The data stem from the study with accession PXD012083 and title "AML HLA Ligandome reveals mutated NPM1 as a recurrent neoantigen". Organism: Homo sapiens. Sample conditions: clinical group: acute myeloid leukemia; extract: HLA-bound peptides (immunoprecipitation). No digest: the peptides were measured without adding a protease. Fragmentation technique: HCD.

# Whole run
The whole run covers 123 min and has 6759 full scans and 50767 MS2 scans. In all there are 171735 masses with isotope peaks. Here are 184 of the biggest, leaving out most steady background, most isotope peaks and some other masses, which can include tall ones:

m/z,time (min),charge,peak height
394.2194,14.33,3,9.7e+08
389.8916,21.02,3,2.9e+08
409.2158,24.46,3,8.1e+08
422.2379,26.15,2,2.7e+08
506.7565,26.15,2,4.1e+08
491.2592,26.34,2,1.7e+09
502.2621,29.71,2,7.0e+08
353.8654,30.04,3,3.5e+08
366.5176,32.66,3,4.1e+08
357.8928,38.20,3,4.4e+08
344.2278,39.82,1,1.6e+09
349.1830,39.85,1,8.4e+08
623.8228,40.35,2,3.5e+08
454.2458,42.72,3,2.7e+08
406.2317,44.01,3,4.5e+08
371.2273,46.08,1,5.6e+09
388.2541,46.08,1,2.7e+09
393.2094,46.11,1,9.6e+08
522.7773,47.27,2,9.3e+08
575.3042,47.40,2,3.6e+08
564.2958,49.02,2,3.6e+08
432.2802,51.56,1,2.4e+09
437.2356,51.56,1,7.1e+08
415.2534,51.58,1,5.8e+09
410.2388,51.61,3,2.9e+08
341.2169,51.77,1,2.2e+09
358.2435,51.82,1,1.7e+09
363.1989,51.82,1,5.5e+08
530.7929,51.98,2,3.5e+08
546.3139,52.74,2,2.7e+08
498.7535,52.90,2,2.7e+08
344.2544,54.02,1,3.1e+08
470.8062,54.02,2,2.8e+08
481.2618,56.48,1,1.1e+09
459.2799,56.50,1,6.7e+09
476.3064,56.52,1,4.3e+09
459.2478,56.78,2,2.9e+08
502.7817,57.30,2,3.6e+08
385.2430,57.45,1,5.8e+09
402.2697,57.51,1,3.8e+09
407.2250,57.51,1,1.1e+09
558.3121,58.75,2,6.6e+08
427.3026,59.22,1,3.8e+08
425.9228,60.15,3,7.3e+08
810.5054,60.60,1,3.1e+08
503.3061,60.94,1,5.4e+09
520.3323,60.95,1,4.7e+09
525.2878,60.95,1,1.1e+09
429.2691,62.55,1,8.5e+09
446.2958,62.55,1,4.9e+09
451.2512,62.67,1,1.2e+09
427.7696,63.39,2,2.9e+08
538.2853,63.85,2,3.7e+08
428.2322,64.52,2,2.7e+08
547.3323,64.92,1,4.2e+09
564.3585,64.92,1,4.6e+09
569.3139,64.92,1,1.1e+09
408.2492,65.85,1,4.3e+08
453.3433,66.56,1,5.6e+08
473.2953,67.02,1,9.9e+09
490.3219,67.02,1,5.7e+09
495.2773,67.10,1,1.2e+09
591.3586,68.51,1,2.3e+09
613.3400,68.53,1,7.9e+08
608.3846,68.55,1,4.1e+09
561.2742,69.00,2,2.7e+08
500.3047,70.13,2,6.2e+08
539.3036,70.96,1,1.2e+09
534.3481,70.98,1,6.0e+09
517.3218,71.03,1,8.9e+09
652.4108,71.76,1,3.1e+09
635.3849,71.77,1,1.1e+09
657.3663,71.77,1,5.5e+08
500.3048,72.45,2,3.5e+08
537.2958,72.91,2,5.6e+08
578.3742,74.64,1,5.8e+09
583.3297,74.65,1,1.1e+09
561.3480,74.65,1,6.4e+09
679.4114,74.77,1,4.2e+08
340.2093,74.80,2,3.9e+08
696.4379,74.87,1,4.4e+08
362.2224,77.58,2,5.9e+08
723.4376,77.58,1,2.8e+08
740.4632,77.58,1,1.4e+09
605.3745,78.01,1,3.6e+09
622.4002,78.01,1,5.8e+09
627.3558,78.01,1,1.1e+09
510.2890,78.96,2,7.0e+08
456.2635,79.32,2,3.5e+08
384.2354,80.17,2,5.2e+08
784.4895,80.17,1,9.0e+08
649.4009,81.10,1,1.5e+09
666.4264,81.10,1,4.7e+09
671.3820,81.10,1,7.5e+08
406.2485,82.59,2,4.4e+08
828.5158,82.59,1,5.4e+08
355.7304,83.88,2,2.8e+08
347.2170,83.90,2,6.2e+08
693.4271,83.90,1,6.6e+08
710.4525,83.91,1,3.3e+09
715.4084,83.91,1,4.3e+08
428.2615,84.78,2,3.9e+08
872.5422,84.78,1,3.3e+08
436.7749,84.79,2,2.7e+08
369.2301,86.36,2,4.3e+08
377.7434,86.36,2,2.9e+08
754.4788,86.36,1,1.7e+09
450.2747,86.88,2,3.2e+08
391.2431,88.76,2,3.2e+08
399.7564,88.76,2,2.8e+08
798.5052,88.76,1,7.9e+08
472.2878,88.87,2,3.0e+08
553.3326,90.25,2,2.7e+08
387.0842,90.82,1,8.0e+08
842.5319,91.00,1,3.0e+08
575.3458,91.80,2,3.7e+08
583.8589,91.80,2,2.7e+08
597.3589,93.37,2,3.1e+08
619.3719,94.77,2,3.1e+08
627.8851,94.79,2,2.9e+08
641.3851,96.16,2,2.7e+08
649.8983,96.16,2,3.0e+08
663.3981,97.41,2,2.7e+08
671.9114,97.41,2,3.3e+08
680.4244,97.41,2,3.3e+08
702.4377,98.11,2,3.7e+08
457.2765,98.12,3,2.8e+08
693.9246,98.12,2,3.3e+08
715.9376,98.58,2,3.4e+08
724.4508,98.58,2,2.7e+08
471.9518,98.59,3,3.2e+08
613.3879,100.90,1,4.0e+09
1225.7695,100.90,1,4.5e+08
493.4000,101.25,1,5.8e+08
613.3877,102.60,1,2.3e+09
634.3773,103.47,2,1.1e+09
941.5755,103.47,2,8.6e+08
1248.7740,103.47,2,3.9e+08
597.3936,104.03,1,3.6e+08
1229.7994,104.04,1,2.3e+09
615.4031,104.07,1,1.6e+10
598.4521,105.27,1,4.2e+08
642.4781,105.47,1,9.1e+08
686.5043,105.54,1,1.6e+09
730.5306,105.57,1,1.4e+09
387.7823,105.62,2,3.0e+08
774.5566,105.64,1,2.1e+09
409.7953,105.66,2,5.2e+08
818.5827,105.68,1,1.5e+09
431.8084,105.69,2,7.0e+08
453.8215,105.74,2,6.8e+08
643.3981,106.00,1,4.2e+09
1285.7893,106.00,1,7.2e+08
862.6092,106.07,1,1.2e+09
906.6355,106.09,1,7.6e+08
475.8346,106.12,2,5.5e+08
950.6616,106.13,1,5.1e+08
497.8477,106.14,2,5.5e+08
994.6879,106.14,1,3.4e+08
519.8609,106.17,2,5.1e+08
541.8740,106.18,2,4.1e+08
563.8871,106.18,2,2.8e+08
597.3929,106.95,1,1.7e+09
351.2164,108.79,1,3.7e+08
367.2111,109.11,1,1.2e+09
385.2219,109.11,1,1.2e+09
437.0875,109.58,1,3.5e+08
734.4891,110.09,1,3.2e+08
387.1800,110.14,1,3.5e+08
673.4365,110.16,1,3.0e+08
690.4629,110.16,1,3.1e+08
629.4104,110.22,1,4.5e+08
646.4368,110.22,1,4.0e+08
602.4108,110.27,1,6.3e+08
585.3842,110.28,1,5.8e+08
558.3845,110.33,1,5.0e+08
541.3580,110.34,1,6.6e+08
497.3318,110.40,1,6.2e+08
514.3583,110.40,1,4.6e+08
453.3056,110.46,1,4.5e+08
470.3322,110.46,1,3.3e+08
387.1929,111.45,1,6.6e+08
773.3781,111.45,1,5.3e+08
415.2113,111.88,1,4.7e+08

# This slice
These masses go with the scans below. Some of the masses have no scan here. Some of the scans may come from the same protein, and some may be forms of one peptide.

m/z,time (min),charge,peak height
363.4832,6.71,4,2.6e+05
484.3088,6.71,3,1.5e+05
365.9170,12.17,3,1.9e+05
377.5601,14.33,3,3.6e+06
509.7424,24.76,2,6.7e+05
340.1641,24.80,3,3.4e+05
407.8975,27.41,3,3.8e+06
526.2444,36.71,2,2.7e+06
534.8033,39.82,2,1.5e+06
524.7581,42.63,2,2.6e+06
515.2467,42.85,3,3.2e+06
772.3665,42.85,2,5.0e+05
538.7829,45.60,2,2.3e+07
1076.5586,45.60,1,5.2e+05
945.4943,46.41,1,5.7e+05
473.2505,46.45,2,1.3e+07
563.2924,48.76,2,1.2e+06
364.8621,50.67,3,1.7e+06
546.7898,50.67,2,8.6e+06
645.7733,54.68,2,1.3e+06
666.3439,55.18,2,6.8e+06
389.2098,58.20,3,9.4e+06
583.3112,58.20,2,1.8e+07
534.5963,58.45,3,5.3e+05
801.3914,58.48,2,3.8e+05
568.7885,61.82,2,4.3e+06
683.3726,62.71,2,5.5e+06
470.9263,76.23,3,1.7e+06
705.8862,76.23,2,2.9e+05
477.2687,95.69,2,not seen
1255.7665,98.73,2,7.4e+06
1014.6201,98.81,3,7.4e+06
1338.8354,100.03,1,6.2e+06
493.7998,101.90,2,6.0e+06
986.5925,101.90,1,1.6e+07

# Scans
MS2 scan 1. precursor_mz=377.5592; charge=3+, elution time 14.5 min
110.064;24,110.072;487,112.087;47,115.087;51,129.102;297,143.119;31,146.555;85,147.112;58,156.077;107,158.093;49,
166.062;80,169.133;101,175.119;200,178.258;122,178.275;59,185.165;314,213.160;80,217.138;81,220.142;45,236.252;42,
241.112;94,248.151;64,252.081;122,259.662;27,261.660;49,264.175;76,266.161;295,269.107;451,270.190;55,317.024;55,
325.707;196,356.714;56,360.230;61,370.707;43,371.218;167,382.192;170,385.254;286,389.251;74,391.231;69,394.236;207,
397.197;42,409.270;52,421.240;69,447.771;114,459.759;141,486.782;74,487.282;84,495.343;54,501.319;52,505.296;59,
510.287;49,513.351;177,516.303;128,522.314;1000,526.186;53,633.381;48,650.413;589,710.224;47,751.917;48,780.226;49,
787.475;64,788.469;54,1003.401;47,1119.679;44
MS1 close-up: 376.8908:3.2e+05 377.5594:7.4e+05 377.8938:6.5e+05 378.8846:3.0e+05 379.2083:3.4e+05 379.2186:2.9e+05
Likeliest peptide: VLMHKPLRH
P(correct): 99%
Protein: Serine/threonine-protein kinase mTOR (MTOR, P42345)
What each peak is: 522.314 [y4] | 650.413 [y5] | 110.072 [immonium H] | 269.107 [MH internal] | 185.165 [a2] | 266.161 [HK internal] | 394.236 [y6 2+] | 325.707 [y5 2+] | 382.192 [LMH internal] | 459.759 [y7 2+] | 516.303 [y8 2+] | 156.077 [y1] | 241.112 [MH-CO internal] | 213.160 [b2] | 787.475 [y6] | 505.296 [y4-NH3] | 270.190 [LR internal] | 495.343 [KPLR internal] | 510.287 [LMHK internal] | 261.660 [y4 2+] | 633.381 [y5-NH3] | 112.087 [immonium R-NH3]

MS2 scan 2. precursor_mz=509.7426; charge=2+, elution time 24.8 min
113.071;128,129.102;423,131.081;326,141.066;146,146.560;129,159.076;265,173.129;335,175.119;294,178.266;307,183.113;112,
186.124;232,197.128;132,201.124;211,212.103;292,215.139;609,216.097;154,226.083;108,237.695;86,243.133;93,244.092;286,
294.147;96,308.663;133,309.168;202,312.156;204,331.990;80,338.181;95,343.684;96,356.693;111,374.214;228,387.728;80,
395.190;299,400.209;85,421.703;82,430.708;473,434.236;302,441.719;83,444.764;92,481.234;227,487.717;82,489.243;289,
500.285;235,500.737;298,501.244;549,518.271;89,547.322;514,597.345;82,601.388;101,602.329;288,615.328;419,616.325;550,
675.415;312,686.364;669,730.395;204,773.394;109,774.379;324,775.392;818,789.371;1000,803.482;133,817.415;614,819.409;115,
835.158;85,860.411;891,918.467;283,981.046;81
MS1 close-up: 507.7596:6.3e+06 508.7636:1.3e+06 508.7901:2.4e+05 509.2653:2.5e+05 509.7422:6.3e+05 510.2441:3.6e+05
Likeliest peptide: GTACGKYYR
P(correct): 99%
Protein: Large ribosomal subunit protein eL30 (RPL30, P62888)
What each peak is: 789.371 [y6] | 860.411 [y7] | 686.364 [y5] | 501.244 [y3] | 430.708 [y7 2+] | 131.081 [a2] | 395.190 [y6 2+] | 500.737 [parent-H2O 2+] | 175.119 [y1] | 212.103 [b3-H2O] | 159.076 [b2] | 481.234 [y8 2+] | 141.066 [b2-H2O] | 343.684 [y5 2+] | 338.181 [y2]

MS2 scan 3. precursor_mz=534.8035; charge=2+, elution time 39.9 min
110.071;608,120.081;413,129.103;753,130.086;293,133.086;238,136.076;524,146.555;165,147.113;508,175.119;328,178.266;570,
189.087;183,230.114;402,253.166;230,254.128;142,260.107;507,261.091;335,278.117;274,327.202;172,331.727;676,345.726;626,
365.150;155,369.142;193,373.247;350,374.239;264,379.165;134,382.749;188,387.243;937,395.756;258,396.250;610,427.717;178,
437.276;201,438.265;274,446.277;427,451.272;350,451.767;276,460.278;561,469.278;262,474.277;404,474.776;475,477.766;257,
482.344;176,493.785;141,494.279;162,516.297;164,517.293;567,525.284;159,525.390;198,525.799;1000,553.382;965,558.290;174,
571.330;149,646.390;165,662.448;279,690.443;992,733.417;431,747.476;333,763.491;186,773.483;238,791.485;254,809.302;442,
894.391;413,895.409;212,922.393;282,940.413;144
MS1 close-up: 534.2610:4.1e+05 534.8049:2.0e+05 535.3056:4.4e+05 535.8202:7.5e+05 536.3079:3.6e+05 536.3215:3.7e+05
Likeliest peptide: IRVIAHTQM
P(correct): 95%
Protein: Large ribosomal subunit protein uL3 (RPL3, P39023)
What each peak is: 525.799 [parent-H2O 2+] | 690.443 [b6] | 553.382 [b5] | 387.243 [b7-H2O 2+] | 345.726 [b6 2+] | 396.250 [b7 2+] | 110.071 [immonium H] | 460.278 [b8 2+] | 260.107 [y2-H2O] | 451.272 [b8-H2O 2+] | 261.091 [y2-NH3] | 662.448 [a6] | 451.767 [b8-NH3 2+] | 278.117 [y2] | 791.485 [b7] | 773.483 [b7-H2O] | 253.166 [b2-NH3] | 525.390 [a5] | 763.491 [a7] | 482.344 [b4] | 379.165 [y3]

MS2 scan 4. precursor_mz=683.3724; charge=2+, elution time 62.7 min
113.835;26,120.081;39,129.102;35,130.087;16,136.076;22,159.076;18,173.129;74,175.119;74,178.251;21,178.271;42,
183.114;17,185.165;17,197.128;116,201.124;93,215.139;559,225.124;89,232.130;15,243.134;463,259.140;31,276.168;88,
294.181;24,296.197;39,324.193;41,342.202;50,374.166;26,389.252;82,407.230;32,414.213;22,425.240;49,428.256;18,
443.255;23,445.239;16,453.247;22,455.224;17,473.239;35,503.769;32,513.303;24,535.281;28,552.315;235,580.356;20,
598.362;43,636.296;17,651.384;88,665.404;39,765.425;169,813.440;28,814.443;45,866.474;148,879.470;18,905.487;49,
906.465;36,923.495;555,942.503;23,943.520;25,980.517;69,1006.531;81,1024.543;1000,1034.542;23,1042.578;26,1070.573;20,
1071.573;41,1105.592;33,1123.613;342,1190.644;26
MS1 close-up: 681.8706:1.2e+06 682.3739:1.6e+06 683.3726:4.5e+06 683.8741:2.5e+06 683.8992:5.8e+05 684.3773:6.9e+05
Likeliest peptide: ELVTGTNVYITR
P(correct): 99%
Protein: Nucleus accumbens-associated protein 1 (NACC1, Q96RE7)
What each peak is: 1024.543 [y9] | 215.139 [a2] | 923.495 [y8] | 243.134 [b2] | 1123.613 [y10] | 552.315 [y4] | 765.425 [y6] | 866.474 [y7] | 201.124 [VT internal] | 225.124 [b2-H2O] | 651.384 [y5] | 276.168 [y2] | 389.252 [y3] | 1006.531 [y9-H2O] | 173.129 [VT-CO internal] | 175.119 [y1] | 342.202 [b3] | 425.240 [b4-H2O] | 905.487 [y8-H2O] | 324.193 [b3-H2O] | 906.465 [y8-NH3] | 1105.592 [y10-H2O] | 503.769 [y9-H2O 2+] | 259.140 [y2-NH3] | 374.166 [TGTN internal] | 443.255 [b4] | 453.247 [y8-H2O 2+] | 136.076 [immonium Y] | 159.076 [TG internal] | 183.114 [VT-H2O internal]

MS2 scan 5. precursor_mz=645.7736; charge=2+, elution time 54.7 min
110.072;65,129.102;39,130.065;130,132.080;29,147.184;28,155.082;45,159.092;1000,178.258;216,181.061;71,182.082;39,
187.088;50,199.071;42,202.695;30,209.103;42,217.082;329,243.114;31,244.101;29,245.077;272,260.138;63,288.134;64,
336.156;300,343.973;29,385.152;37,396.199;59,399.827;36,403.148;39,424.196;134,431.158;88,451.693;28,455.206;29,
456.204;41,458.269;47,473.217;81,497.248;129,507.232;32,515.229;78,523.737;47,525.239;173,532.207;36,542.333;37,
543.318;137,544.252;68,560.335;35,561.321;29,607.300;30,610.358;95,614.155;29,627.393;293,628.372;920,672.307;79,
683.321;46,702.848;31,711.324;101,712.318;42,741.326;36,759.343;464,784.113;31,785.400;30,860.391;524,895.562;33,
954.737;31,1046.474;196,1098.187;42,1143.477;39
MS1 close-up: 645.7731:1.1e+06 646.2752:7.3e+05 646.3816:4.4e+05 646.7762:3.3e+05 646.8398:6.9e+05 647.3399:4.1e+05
Likeliest peptide: DEWTSQAHPGY
P(correct): 99%
Protein: Gem-associated protein 4 (GEMIN4, P57678)
What each peak is: 159.092 [immonium W] | 860.391 [y8] | 759.343 [y7] | 217.082 [a2] | 336.156 [y3] | 245.077 [b2] | 1046.474 [y9] | 424.196 [SQAH internal] | 431.158 [b3] | 473.217 [y4] | 672.307 [y6] | 515.229 [y9-NH3 2+] | 544.252 [y5] | 110.072 [immonium H] | 288.134 [WT internal] | 260.138 [WT-CO internal] | 523.737 [y9 2+] | 155.082 [PG internal] | 209.103 [AH internal] | 182.082 [y1] | 741.326 [y7-H2O] | 532.207 [b4] | 455.206 [y4-H2O]

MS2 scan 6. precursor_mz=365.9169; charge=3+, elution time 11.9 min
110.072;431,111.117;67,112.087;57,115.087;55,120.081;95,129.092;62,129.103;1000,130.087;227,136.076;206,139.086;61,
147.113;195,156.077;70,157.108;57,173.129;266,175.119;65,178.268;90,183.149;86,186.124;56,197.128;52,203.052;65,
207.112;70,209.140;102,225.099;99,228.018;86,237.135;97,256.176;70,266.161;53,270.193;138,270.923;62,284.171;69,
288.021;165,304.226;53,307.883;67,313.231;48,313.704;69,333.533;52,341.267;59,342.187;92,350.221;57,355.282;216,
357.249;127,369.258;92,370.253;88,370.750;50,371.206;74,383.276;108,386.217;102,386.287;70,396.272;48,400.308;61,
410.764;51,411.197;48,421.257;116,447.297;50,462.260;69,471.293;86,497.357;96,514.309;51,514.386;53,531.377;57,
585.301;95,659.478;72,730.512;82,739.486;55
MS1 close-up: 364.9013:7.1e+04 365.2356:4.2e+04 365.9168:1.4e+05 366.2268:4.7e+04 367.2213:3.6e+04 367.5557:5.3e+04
Likeliest peptide: RVLKKNPLK
P(correct): 99%
Protein: Large ribosomal subunit protein uL4 (RPL4, P36578)
What each peak is: 129.103 [y1-H2O] | 130.087 [y1-NH3] | 147.113 [y1] | 357.249 [y3] | 497.357 [b4] | 120.081 [b2-NH3 2+] | 369.258 [b3] | 370.253 [b6 2+] | 471.293 [y4] | 256.176 [b2] | 341.267 [a3] | 112.087 [immonium R-NH3] | 739.486 [b6] | 304.226 [b5-H2O 2+] | 313.231 [b5 2+]

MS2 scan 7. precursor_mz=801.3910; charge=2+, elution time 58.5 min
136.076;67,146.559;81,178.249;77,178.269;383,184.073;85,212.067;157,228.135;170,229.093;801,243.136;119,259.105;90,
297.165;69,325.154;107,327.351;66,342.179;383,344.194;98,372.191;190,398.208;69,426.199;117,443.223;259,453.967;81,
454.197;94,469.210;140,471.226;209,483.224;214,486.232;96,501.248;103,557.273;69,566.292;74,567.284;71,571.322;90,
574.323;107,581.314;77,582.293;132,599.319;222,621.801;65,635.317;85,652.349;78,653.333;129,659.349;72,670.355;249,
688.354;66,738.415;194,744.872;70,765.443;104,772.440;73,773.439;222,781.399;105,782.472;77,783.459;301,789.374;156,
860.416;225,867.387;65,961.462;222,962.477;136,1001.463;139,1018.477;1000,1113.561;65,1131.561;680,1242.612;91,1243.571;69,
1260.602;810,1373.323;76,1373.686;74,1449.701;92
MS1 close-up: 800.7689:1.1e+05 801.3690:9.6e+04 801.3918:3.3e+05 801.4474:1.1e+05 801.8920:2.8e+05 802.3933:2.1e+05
Relative to scan 2, this peptide measures about 583.30 Da heavier. Recurring here: scan 2's y3, y6 and y7.
Likeliest peptide: NNIELGTACGKYYR
P(correct): 99%
Protein: Large ribosomal subunit protein eL30 (RPL30, P62888)
What each peak is: 1018.477 [y9] | 1260.602 [y11] | 229.093 [b2] | 1131.561 [y10] | 342.179 [b3] | 860.416 [y7] | 961.462 [y8] | 471.226 [b4] | 228.135 [NI internal] | 212.067 [b2-NH3] | 789.374 [y6] | 1001.463 [y9-NH3] | 243.136 [IE internal] | 325.154 [b3-NH3] | 501.248 [y3] | 454.197 [b4-NH3] | 1242.612 [y11-H2O] | 566.292 [y10 2+] | 1373.686 [y12] | 567.284 [b5-NH3] | 557.273 [y10-H2O 2+] | 1243.571 [y11-NH3] | 136.076 [immonium Y] | 621.801 [y11-H2O 2+] | 1113.561 [y10-H2O]

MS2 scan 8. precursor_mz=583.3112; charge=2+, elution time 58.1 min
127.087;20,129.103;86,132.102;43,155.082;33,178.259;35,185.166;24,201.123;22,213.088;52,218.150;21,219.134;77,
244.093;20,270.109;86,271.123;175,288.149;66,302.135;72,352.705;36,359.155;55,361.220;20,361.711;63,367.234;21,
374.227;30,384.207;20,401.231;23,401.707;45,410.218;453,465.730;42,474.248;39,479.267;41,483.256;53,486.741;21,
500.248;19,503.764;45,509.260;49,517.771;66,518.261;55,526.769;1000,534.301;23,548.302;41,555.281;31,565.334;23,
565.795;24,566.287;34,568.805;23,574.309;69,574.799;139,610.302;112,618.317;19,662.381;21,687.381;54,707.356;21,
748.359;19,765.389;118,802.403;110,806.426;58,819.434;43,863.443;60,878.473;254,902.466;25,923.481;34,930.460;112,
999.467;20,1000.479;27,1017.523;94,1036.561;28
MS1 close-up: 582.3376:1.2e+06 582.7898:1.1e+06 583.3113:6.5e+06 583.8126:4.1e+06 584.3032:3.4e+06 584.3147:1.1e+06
Likeliest peptide: MRIFRDQSL
P(correct): 99%
Protein: Serine/threonine-protein kinase mTOR (MTOR, P42345)
What each peak is: 410.218 [b6 2+] | 878.473 [y7] | 271.123 [b2-NH3] | 574.799 [parent-NH3 2+] | 765.389 [y6] | 930.460 [b7-NH3] | 802.403 [b6-NH3] | 219.134 [y2] | 574.309 [parent-H2O 2+] | 288.149 [b2] | 687.381 [b5-NH3] | 401.707 [b6-NH3 2+] | 819.434 [b6] | 132.102 [y1] | 465.730 [b7-NH3 2+] | 548.302 [b4] | 474.248 [b7 2+] | 352.705 [b5 2+] | 401.231 [b3] | 201.123 [y2-H2O] | 384.207 [b3-NH3] | 244.093 [DQ internal] | 618.317 [y5] | 748.359 [y6-NH3]

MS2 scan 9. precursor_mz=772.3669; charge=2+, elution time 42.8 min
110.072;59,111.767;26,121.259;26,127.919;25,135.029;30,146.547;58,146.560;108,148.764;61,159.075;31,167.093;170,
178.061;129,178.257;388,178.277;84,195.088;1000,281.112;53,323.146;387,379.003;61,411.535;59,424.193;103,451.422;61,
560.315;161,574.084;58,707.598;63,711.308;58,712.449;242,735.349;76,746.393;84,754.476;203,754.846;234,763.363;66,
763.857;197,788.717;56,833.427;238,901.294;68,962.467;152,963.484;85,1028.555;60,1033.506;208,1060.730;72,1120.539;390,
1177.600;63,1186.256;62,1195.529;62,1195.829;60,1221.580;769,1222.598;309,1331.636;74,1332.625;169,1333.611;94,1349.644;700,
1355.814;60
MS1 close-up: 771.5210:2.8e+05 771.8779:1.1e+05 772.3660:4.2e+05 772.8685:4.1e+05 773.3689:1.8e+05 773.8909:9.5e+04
Likeliest peptide: GHQTSAESWGTGRAV
P(correct): 99%
Protein: Large ribosomal subunit protein uL4 (RPL4, P36578)
What each peak is: 195.088 [b2] | 1221.580 [y12] | 1349.644 [y13] | 1120.539 [y11] | 323.146 [b3] | 833.427 [y8] | 1033.506 [y10] | 763.857 [parent-NH3 2+] | 167.093 [a2] | 1332.625 [y13-NH3] | 560.315 [y6] | 962.467 [y9] | 424.193 [b4] | 746.393 [y7] | 735.349 [y14-NH3 2+] | 1331.636 [y13-H2O] | 763.363 [parent-H2O 2+] | 110.072 [immonium H] | 711.308 [b7] | 159.075 [SA internal]

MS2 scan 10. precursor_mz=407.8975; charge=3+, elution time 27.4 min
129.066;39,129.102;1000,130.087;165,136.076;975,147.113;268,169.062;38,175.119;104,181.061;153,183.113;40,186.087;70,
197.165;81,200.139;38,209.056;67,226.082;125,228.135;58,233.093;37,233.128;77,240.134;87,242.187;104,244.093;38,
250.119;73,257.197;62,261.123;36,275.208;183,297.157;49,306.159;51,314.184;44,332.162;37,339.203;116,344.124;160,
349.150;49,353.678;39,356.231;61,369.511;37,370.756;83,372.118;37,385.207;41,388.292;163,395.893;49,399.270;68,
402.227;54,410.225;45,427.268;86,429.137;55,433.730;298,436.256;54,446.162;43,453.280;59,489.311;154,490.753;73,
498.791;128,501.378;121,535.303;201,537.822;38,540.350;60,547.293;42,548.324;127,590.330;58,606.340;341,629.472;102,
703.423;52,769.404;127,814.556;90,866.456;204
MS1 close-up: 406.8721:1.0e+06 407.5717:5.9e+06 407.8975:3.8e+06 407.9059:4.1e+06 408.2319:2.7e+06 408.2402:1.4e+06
Likeliest peptide: KLNPYAKTMR
P(correct): 99%
Protein: Large ribosomal subunit protein uL4 (RPL4, P36578)
What each peak is: 136.076 [immonium Y] | 606.340 [y5] | 433.730 [y7 2+] | 866.456 [y7] | 535.303 [y4] | 769.404 [y6] | 339.203 [b3-NH3] | 175.119 [y1] | 242.187 [b2] | 490.753 [y8 2+] | 356.231 [b3] | 453.280 [b4] | 402.227 [parent-NH3 3+] | 436.256 [b4-NH3] | 306.159 [y2] | 547.293 [y9 2+] | 385.207 [y6 2+] | 332.162 [PYA internal]
Further peaks fit a co-eluting peptide: ENYGQKIIKK, 3+, precursor 407.57. Ions: 147.113 [y1] | 244.093 [b2] | 275.208 [y2] | 388.292 [y3] | 501.378 [y4] | 629.472 [y5] | 814.556 [y7]

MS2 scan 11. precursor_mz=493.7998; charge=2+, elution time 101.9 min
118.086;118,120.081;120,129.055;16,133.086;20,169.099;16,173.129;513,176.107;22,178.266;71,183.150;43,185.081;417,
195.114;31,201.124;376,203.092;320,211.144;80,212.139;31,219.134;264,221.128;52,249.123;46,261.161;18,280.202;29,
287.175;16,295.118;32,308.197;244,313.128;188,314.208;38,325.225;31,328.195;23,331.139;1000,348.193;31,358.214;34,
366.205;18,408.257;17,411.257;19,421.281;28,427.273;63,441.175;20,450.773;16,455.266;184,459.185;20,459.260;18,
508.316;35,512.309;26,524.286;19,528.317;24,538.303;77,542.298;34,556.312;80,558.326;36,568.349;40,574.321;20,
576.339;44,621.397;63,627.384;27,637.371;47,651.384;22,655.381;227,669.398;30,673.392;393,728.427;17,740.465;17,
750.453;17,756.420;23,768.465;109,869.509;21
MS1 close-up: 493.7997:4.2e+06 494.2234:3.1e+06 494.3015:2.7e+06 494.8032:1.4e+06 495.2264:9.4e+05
Likeliest peptide: SIIPPLFTV
P(correct): 99%
Protein: Translocon-associated protein subunit delta (SSR4, P51571)
What each peak is: 173.129 [a2] | 673.392 [y6] | 201.124 [b2] | 219.134 [y2] | 308.197 [IPP internal] | 655.381 [y6-H2O] | 455.266 [PPLF internal] | 120.081 [immonium F] | 118.086 [y1] | 768.465 [b7] | 556.312 [PPLFT internal] | 211.144 [IP internal] | 621.397 [b6] | 221.128 [FT-CO internal] | 249.123 [FT internal] | 576.339 [y5] | 183.150 [IP-CO internal] | 314.208 [b3] | 558.326 [y5-H2O] | 508.316 [b5] | 358.214 [PLF internal] | 348.193 [y3-H2O] | 195.114 [PP internal] | 421.281 [IIPP internal] | 869.509 [b8] | 411.257 [b4] | 459.260 [PLFT internal] | 366.205 [y3] | 261.161 [LF internal] | 750.453 [b7-H2O]

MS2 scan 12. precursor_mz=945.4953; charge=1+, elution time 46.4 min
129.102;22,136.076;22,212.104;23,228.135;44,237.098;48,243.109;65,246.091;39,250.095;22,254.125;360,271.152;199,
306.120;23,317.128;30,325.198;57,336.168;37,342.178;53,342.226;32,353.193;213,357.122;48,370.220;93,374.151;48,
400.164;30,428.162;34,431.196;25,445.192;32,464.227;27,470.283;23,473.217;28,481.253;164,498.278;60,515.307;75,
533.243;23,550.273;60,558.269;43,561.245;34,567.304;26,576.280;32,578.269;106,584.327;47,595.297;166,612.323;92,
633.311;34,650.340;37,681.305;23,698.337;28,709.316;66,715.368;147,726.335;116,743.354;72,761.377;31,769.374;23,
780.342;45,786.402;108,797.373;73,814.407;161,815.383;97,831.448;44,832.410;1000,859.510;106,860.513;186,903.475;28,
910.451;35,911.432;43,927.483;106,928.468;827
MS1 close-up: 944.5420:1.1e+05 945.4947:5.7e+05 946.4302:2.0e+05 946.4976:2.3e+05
Likeliest peptide: NRVQNMAL
P(correct): 99%
Protein: Translocon-associated protein subunit delta (SSR4, P51571)
What each peak is: 928.468 [parent-NH3] | 271.152 [b2] | 595.297 [b5-NH3] | 481.253 [b4-NH3] | 814.407 [b7] | 715.368 [a6] | 726.335 [b6-NH3] | 786.402 [a7] | 927.483 [parent-H2O] | 370.220 [b3] | 612.323 [b5] | 797.373 [b7-NH3] | 743.354 [b6] | 498.278 [b4] | 342.178 [VQN internal] | 374.151 [QNM internal] | 584.327 [a5] | 831.448 [y7] | 576.280 [y5] | 342.226 [a3] | 317.128 [NMA internal] | 473.217 [VQNM internal] | 431.196 [y4-NH3] | 470.283 [a4]

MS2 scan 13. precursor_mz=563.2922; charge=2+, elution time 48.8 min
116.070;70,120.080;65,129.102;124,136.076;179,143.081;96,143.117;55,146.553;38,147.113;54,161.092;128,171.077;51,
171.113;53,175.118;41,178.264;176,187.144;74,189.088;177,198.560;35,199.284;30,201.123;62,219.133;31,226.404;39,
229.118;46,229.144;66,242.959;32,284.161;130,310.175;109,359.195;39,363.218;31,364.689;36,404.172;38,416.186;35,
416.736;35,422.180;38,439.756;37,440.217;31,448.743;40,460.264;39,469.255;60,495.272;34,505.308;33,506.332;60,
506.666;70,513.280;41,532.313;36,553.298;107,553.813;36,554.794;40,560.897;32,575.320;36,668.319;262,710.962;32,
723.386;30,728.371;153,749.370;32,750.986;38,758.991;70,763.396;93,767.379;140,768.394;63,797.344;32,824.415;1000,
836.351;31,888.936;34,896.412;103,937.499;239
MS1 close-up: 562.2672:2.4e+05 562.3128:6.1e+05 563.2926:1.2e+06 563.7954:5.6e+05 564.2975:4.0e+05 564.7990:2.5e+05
Likeliest peptide: STIGVDGSVYK
P(correct): 98%
Protein: Hexokinase-2 (HK2, P52789)
What each peak is: 824.415 [y8] | 668.319 [y6] | 937.499 [y9] | 136.076 [immonium Y] | 189.088 [b2] | 767.379 [y7] | 284.161 [b3-H2O] | 161.092 [a2] | 129.102 [y1-H2O] | 310.175 [y2] | 553.298 [y5] | 469.255 [y9 2+] | 143.117 [IG-CO internal] | 147.113 [y1] | 171.113 [IG internal] | 171.077 [b2-H2O] | 359.195 [b4] | 749.370 [y7-H2O]

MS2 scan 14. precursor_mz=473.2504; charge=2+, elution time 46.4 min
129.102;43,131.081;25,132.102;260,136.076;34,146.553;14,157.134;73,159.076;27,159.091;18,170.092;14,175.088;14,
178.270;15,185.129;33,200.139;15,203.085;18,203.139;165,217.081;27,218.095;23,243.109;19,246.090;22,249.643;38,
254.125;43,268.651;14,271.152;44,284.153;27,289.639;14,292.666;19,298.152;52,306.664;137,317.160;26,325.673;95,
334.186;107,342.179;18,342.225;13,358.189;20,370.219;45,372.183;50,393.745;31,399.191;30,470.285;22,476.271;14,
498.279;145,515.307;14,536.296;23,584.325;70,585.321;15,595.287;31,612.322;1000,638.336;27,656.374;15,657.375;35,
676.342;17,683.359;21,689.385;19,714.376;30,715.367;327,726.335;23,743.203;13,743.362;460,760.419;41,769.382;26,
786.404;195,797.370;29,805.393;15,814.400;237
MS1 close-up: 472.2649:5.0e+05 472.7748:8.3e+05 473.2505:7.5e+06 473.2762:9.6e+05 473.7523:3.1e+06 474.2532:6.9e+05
Same neutral mass as scan 12, in a different charge state and at about the same time. Shared peaks include that scan's b2, b3, b4, b5, b6 and b7.
Likeliest peptide: NRVQNMAL
P(correct): 98%
Protein: Translocon-associated protein subunit delta (SSR4, P51571)
What each peak is: 612.322 [b5] | 743.362 [b6] | 715.367 [a6] | 132.102 [y1] | 814.400 [b7] | 786.404 [a7] | 203.139 [y2] | 498.279 [b4] | 306.664 [b5 2+] | 584.325 [a5] | 298.152 [b5-NH3 2+] | 372.183 [b6 2+] | 370.219 [b3] | 271.152 [b2] | 254.125 [b2-NH3] | 249.643 [b4 2+] | 185.129 [y2-H2O] | 399.191 [b7-NH3 2+] | 797.370 [b7-NH3] | 726.335 [b6-NH3] | 218.095 [NM-CO internal] | 246.090 [NM internal] | 470.285 [a4] | 243.109 [QN internal] | 342.179 [VQN internal] | 203.085 [MA internal] | 175.088 [MA-CO internal] | 342.225 [a3]

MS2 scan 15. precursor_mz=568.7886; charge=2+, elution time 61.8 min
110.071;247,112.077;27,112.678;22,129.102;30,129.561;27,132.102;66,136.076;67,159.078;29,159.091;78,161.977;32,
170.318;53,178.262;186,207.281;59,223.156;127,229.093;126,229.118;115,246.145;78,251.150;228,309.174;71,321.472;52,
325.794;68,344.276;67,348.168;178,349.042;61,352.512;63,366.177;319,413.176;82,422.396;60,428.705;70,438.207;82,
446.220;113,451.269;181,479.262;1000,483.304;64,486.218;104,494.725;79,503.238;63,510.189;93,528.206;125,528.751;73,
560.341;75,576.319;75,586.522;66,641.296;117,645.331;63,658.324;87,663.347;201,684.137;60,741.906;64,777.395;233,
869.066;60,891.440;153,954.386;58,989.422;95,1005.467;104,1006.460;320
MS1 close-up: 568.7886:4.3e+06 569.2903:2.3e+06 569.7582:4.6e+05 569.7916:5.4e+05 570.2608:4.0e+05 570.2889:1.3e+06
Likeliest peptide: HLDLPSNNNL
P(correct): 99%
Protein: Protein SON (SON, P18583)
What each peak is: 479.262 [b4] | 366.177 [b3] | 110.071 [immonium H] | 777.395 [b7] | 251.150 [b2] | 663.347 [b6] | 451.269 [a4] | 348.168 [b3-H2O] | 891.440 [b8] | 223.156 [a2] | 229.093 [NN internal] | 641.296 [y6-NH3] | 229.118 [y2-NH3] | 446.220 [b8 2+] | 1005.467 [b9] | 658.324 [y6] | 413.176 [PSNN internal] | 494.725 [b9-NH3 2+] | 246.145 [y2] | 576.319 [b5] | 132.102 [y1] | 503.238 [b9 2+] | 645.331 [b6-H2O]

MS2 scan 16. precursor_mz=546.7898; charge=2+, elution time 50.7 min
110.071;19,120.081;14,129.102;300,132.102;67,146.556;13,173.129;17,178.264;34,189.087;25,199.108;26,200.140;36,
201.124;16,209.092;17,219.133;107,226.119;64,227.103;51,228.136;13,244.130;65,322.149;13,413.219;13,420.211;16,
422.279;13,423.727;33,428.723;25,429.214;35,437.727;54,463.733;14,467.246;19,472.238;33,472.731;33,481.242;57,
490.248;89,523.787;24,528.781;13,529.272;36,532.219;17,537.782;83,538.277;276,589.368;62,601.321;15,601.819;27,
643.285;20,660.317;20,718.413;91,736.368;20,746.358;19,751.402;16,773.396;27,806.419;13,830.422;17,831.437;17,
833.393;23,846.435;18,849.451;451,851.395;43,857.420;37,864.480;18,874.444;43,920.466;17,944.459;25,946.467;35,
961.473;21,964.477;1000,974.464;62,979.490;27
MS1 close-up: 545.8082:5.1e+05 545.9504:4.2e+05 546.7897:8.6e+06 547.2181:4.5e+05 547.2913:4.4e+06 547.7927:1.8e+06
Likeliest peptide: KDMERLTSL
P(correct): 99%
Protein: Protein SON (SON, P18583)
What each peak is: 964.477 [y8] | 849.451 [y7] | 538.277 [parent-NH3 2+] | 219.133 [y2] | 718.413 [y6] | 537.782 [parent-H2O 2+] | 132.102 [y1] | 244.130 [b2] | 226.119 [b2-H2O] | 589.368 [y5] | 481.242 [b8 2+] | 437.727 [b7 2+] | 227.103 [b2-NH3] | 874.444 [b7] | 857.420 [b7-NH3] | 429.214 [b7-NH3 2+] | 946.467 [y8-H2O] | 472.731 [b8-NH3 2+] | 472.238 [b8-H2O 2+] | 773.396 [b6] | 944.459 [b8-NH3] | 428.723 [b7-H2O 2+] | 189.087 [TS internal] | 961.473 [b8] | 660.317 [b5] | 643.285 [b5-NH3] | 831.437 [y7-H2O] | 532.219 [DMER internal] | 201.124 [y2-H2O] | 322.149 [b5-NH3 2+]

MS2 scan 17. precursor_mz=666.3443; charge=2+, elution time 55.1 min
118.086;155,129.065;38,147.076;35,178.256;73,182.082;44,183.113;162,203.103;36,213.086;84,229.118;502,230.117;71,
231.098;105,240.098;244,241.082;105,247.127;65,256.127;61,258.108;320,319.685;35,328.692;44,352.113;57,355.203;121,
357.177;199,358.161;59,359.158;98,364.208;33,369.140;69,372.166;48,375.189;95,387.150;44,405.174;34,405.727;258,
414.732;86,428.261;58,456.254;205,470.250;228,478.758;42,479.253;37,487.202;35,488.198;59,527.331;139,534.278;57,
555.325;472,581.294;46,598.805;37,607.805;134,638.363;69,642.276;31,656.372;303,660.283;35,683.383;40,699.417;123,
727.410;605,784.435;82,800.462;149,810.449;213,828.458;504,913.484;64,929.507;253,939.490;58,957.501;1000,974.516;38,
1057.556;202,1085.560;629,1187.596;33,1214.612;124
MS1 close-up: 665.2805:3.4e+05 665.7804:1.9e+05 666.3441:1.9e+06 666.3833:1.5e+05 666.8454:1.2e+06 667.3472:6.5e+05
Likeliest peptide: REGIVTATEQEV
P(correct): 99%
Protein: Heat shock protein 75 kDa, mitochondrial (TRAP1, Q12931)
What each peak is: 957.501 [b9] | 1085.560 [b10] | 727.410 [b7] | 828.458 [b8] | 229.118 [y2-H2O] | 555.325 [b5] | 258.108 [EQ internal] | 656.372 [b6] | 405.727 [b8-H2O 2+] | 929.507 [a9] | 240.098 [EQ-H2O internal] | 470.250 [b9-H2O 2+] | 810.449 [b8-H2O] | 456.254 [b4] | 357.177 [y3-H2O] | 118.086 [y1] | 800.462 [a8] | 527.331 [a5] | 607.805 [b11 2+] | 1214.612 [b11] | 699.417 [a7] | 355.203 [b7-H2O 2+] | 231.098 [TE internal] | 359.158 [TEQ internal] | 375.189 [y3] | 414.732 [b8 2+] | 213.086 [TE-H2O internal] | 638.363 [b6-H2O] | 369.140 [EQE-H2O internal] | 247.127 [y2] | 488.198 [TEQE internal] | 358.161 [y3-NH3] | 428.261 [a4] | 939.490 [b9-H2O] | 534.278 [b10-H2O 2+] | 387.150 [EQE internal] | 328.692 [b6 2+] | 598.805 [b11-H2O 2+] | 479.253 [b9 2+] | 203.103 [TE-CO internal] | 319.685 [b6-H2O 2+] | 487.202 [y4-NH3] | 364.208 [b7 2+]

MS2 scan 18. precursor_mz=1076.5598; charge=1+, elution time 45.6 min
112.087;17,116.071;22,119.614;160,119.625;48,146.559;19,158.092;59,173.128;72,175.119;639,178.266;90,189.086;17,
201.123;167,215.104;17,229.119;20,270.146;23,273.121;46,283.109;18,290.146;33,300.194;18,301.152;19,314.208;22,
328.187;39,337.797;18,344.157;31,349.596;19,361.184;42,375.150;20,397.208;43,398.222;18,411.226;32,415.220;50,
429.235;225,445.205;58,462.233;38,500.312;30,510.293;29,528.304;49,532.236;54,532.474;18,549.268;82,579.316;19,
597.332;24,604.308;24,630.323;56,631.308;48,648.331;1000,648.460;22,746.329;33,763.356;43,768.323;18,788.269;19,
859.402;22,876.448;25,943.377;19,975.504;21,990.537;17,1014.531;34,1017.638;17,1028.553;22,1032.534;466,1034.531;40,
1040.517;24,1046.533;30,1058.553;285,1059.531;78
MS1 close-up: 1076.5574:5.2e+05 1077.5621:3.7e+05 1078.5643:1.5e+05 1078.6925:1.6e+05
Likeliest peptide: TVIDVSTADR
P(correct): 99%
Protein: Gem-associated protein 4 (GEMIN4, P57678)
What each peak is: 648.331 [y6] | 175.119 [y1] | 1058.553 [parent-H2O] | 429.235 [b4] | 201.123 [b2] | 549.268 [y5] | 1059.531 [parent-NH3] | 173.128 [a2] | 630.323 [y6-H2O] | 532.236 [y5-NH3] | 415.220 [IDVS internal] | 528.304 [b5] | 631.308 [y6-NH3] | 763.356 [y7] | 361.184 [y3] | 328.187 [VID internal] | 462.233 [y4] | 746.329 [y7-NH3] | 290.146 [y2] | 500.312 [a5] | 510.293 [b5-H2O] | 876.448 [y8] | 597.332 [b6-H2O] | 314.208 [b3] | 975.504 [y9] | 229.119 [ID internal] | 375.150 [STAD internal] | 189.086 [ST internal] | 215.104 [DV internal] | 112.087 [immonium R-NH3]

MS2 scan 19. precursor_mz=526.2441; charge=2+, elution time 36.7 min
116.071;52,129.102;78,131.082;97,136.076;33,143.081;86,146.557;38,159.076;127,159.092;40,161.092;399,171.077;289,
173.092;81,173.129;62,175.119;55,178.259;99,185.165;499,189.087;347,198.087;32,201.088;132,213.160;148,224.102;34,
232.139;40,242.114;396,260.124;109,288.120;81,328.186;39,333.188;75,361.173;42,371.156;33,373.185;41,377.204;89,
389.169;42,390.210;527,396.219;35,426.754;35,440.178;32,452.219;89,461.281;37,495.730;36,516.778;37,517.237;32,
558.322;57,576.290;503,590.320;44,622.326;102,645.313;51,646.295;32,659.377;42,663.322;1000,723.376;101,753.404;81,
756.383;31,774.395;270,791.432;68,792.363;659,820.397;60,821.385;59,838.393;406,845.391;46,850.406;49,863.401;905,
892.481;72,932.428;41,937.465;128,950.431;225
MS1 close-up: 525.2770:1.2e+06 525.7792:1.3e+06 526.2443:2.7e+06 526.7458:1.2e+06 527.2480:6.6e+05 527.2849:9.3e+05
Likeliest peptide: TSAESWGTGR
P(correct): 99%
Protein: Large ribosomal subunit protein uL4 (RPL4, P36578)
What each peak is: 663.322 [y6] | 863.401 [y8] | 792.363 [y7] | 390.210 [y4] | 576.290 [y5] | 161.092 [a2] | 242.114 [b3-H2O] | 189.087 [b2] | 171.077 [b2-H2O] | 950.431 [y9] | 201.088 [AE internal] | 159.076 [SA internal] | 260.124 [b3] | 131.082 [SA-CO internal] | 173.092 [AE-CO internal] | 288.120 [SAE internal] | 333.188 [y3] | 175.119 [y1] | 645.313 [y6-H2O] | 845.391 [y8-H2O] | 361.173 [a4] | 389.169 [b4] | 373.185 [y4-NH3] | 932.428 [y9-H2O] | 232.139 [y2] | 159.092 [immonium W] | 371.156 [b4-H2O] | 517.237 [parent-H2O 2+] | 646.295 [y6-NH3]

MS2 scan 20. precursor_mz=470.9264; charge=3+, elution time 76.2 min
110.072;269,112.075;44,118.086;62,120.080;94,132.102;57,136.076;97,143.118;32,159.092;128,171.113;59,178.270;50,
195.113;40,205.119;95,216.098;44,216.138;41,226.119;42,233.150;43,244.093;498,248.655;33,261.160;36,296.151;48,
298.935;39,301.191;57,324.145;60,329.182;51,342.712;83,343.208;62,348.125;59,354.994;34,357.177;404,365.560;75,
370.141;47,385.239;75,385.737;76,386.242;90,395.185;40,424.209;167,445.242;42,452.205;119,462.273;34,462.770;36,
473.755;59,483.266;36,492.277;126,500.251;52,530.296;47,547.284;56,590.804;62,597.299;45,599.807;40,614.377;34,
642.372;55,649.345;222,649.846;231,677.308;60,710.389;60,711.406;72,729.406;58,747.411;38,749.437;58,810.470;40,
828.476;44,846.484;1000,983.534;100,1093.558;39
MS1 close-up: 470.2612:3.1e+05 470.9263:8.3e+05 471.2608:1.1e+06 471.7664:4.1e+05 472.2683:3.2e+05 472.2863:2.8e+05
Likeliest peptide: IGAWHPARVAFSV
P(correct): 99%
Protein: Large ribosomal subunit protein uL3 (RPL3, P39023)
What each peak is: 846.484 [y8] | 110.072 [immonium H] | 649.846 [y12 2+ iso1] | 649.345 [y12 2+] | 159.092 [immonium W] | 492.277 [y9 2+] | 452.205 [GAWH internal] | 983.534 [y9] | 205.119 [y2] | 120.080 [immonium F] | 118.086 [y1] | 324.145 [WH internal] | 171.113 [b2] | 749.437 [y7] | 547.284 [b5-H2O] | 642.372 [PARVAF internal] | 296.151 [WH-CO internal] | 530.296 [b10 2+] | 828.476 [y8-H2O] | 445.242 [b8 2+] | 395.185 [AWH internal] | 483.266 [y9-H2O 2+] | 143.118 [a2]

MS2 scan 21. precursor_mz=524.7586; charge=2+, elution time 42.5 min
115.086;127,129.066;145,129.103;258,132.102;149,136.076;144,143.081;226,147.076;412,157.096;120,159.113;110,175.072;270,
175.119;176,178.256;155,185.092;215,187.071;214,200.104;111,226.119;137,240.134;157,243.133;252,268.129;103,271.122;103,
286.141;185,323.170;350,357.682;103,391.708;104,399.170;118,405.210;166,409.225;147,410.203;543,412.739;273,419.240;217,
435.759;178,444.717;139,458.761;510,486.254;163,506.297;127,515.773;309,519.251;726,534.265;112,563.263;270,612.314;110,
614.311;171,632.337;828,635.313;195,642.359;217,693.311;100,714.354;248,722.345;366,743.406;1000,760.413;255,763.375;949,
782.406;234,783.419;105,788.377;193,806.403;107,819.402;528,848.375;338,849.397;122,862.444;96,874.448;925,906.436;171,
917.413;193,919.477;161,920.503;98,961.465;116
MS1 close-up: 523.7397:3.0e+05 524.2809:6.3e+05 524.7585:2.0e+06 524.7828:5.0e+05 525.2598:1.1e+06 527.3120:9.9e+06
Likeliest peptide: SSMTRPQEL
P(correct): 99%
Protein: Protein SON (SON, P18583)
What each peak is: 743.406 [y6] | 874.448 [y7] | 147.076 [a2] | 563.263 [b5] | 175.072 [b2] | 243.133 [y2-H2O] | 642.359 [y5] | 917.413 [b8] | 788.377 [b7] | 486.254 [y4] | 132.102 [y1]
Further peaks fit a co-eluting peptide: EGVMLNTER, 2+, precursor 524.76. Ions: 175.119 [y1] | 187.071 [b2] | 286.141 [b3] | 405.210 [y3] | 519.251 [y4] | 632.337 [y5] | 763.375 [y6] | 862.444 [y7]

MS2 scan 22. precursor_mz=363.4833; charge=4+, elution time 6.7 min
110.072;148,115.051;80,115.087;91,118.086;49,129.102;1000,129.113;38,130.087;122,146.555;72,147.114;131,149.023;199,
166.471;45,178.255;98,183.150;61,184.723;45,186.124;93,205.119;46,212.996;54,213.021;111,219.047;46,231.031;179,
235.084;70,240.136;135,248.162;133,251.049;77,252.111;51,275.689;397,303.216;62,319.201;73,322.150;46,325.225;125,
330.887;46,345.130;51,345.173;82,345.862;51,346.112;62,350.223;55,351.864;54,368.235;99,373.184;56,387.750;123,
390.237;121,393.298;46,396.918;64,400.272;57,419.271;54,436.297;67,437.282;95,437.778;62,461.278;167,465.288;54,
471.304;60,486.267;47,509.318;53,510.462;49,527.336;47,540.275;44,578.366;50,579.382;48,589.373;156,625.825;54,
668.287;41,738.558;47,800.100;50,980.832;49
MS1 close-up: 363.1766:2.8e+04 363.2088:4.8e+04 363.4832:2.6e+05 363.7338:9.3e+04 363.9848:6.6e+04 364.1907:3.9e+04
Likeliest peptide: (-17.03)-QKKPLVGKKAAATK
P(correct): 99%
Protein: Large ribosomal subunit protein uL4 (RPL4, P36578)
What each peak is: 129.102 [y1-H2O] | 461.278 [y5] | 589.373 [y6] | 240.136 [b2] | 248.162 [y2] | 147.114 [y1] | 387.750 [y8 2+] | 130.087 [y1-NH3] | 390.237 [y4] | 368.235 [b3] | 437.282 [y9 2+] | 319.201 [y3] | 350.223 [b3-H2O] | 465.288 [b4] | 578.366 [b5] | 330.887 [b9 3+]

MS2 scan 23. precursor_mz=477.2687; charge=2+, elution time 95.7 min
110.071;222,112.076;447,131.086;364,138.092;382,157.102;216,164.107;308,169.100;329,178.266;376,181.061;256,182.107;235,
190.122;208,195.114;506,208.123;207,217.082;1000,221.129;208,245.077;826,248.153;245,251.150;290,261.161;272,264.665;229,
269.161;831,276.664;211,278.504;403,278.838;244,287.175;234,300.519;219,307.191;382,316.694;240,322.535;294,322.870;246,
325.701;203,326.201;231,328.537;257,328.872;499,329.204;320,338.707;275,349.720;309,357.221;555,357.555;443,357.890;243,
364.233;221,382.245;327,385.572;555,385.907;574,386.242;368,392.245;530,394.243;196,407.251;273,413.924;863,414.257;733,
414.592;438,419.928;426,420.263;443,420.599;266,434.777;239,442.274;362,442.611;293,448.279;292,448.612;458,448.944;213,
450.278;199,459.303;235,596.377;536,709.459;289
Likeliest peptide: DELTLLHL
P(correct): 95%
Protein: Heat shock protein 75 kDa, mitochondrial (TRAP1, Q12931)
What each peak is: 217.082 [a2] | 269.161 [y2] | 245.077 [b2] | 596.377 [y5] | 382.245 [y3] | 251.150 [y2-H2O] | 709.459 [y6] | 110.071 [immonium H] | 364.233 [y3-H2O]

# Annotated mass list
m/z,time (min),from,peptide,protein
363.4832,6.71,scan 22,(-17.03)-QKKPLVGKKAAATK,RPL4
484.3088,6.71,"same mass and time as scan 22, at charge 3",(-17.03)-QKKPLVGKKAAATK,RPL4
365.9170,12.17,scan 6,RVLKKNPLK,RPL4
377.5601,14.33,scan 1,VLMHKPLRH,MTOR
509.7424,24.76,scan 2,GTACGKYYR,RPL30
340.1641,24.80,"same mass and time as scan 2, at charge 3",GTACGKYYR,RPL30
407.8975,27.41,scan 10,KLNPYAKTMR,RPL4
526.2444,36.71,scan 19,TSAESWGTGR,RPL4
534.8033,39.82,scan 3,IRVIAHTQM,RPL3
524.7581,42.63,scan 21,SSMTRPQEL,SON
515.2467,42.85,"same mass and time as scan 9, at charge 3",GHQTSAESWGTGRAV,RPL4
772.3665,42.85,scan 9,GHQTSAESWGTGRAV,RPL4
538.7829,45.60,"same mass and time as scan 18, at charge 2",TVIDVSTADR,GEMIN4
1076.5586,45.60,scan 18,TVIDVSTADR,GEMIN4
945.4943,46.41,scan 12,NRVQNMAL,SSR4
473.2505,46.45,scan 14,NRVQNMAL,SSR4
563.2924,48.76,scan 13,STIGVDGSVYK,HK2
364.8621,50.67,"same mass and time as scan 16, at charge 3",KDMERLTSL,SON
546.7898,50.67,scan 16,KDMERLTSL,SON
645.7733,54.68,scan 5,DEWTSQAHPGY,GEMIN4
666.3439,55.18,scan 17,REGIVTATEQEV,TRAP1
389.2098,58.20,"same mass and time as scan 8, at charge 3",MRIFRDQSL,MTOR
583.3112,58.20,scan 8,MRIFRDQSL,MTOR
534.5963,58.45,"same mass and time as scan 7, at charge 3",NNIELGTACGKYYR,RPL30
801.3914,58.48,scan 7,NNIELGTACGKYYR,RPL30
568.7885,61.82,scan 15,HLDLPSNNNL,SON
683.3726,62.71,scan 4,ELVTGTNVYITR,NACC1
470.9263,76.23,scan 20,IGAWHPARVAFSV,RPL3
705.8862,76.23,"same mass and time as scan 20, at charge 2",IGAWHPARVAFSV,RPL3
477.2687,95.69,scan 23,DELTLLHL,TRAP1
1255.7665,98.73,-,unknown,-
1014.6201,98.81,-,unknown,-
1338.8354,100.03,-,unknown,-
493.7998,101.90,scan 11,SIIPPLFTV,SSR4
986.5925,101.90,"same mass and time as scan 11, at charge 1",SIIPPLFTV,SSR4

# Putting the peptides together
- Scans 1 and 8: 2 peptides of Serine/threonine-protein kinase mTOR (MTOR, P42345). These scans cover residues 546-554 and 956-964 of its 2549 residues.
- Scans 2 and 7: 2 peptides of Large ribosomal subunit protein eL30 (RPL30, P62888). These scans cover residues 77-90 of its 115 residues.
- Scans 3 and 20: 2 peptides of Large ribosomal subunit protein uL3 (RPL3, P39023). These scans cover residues 160-168 and 254-266 of its 403 residues.
- Scans 5 and 18: 2 peptides of Gem-associated protein 4 (GEMIN4, P57678). These scans cover residues 460-469 and 799-809 of its 1058 residues.
- Scans 6, 9, 10, 19 and 22: 5 peptides of Large ribosomal subunit protein uL4 (RPL4, P36578). These scans cover residues 59-73, 312-320, 327-336 and 392-405 of its 427 residues.
- Scans 11, 12 and 14: 2 peptides of Translocon-associated protein subunit delta (SSR4, P51571). These scans cover residues 59-66 and 126-134 of its 173 residues.
- Scans 15, 16 and 21: 3 peptides of Protein SON (SON, P18583). These scans cover residues 353-361, 1665-1674 and 1740-1748 of its 2426 residues.
- Scans 17 and 23: 2 peptides of Heat shock protein 75 kDa, mitochondrial (TRAP1, Q12931). These scans cover residues 449-460 and 532-539 of its 704 residues.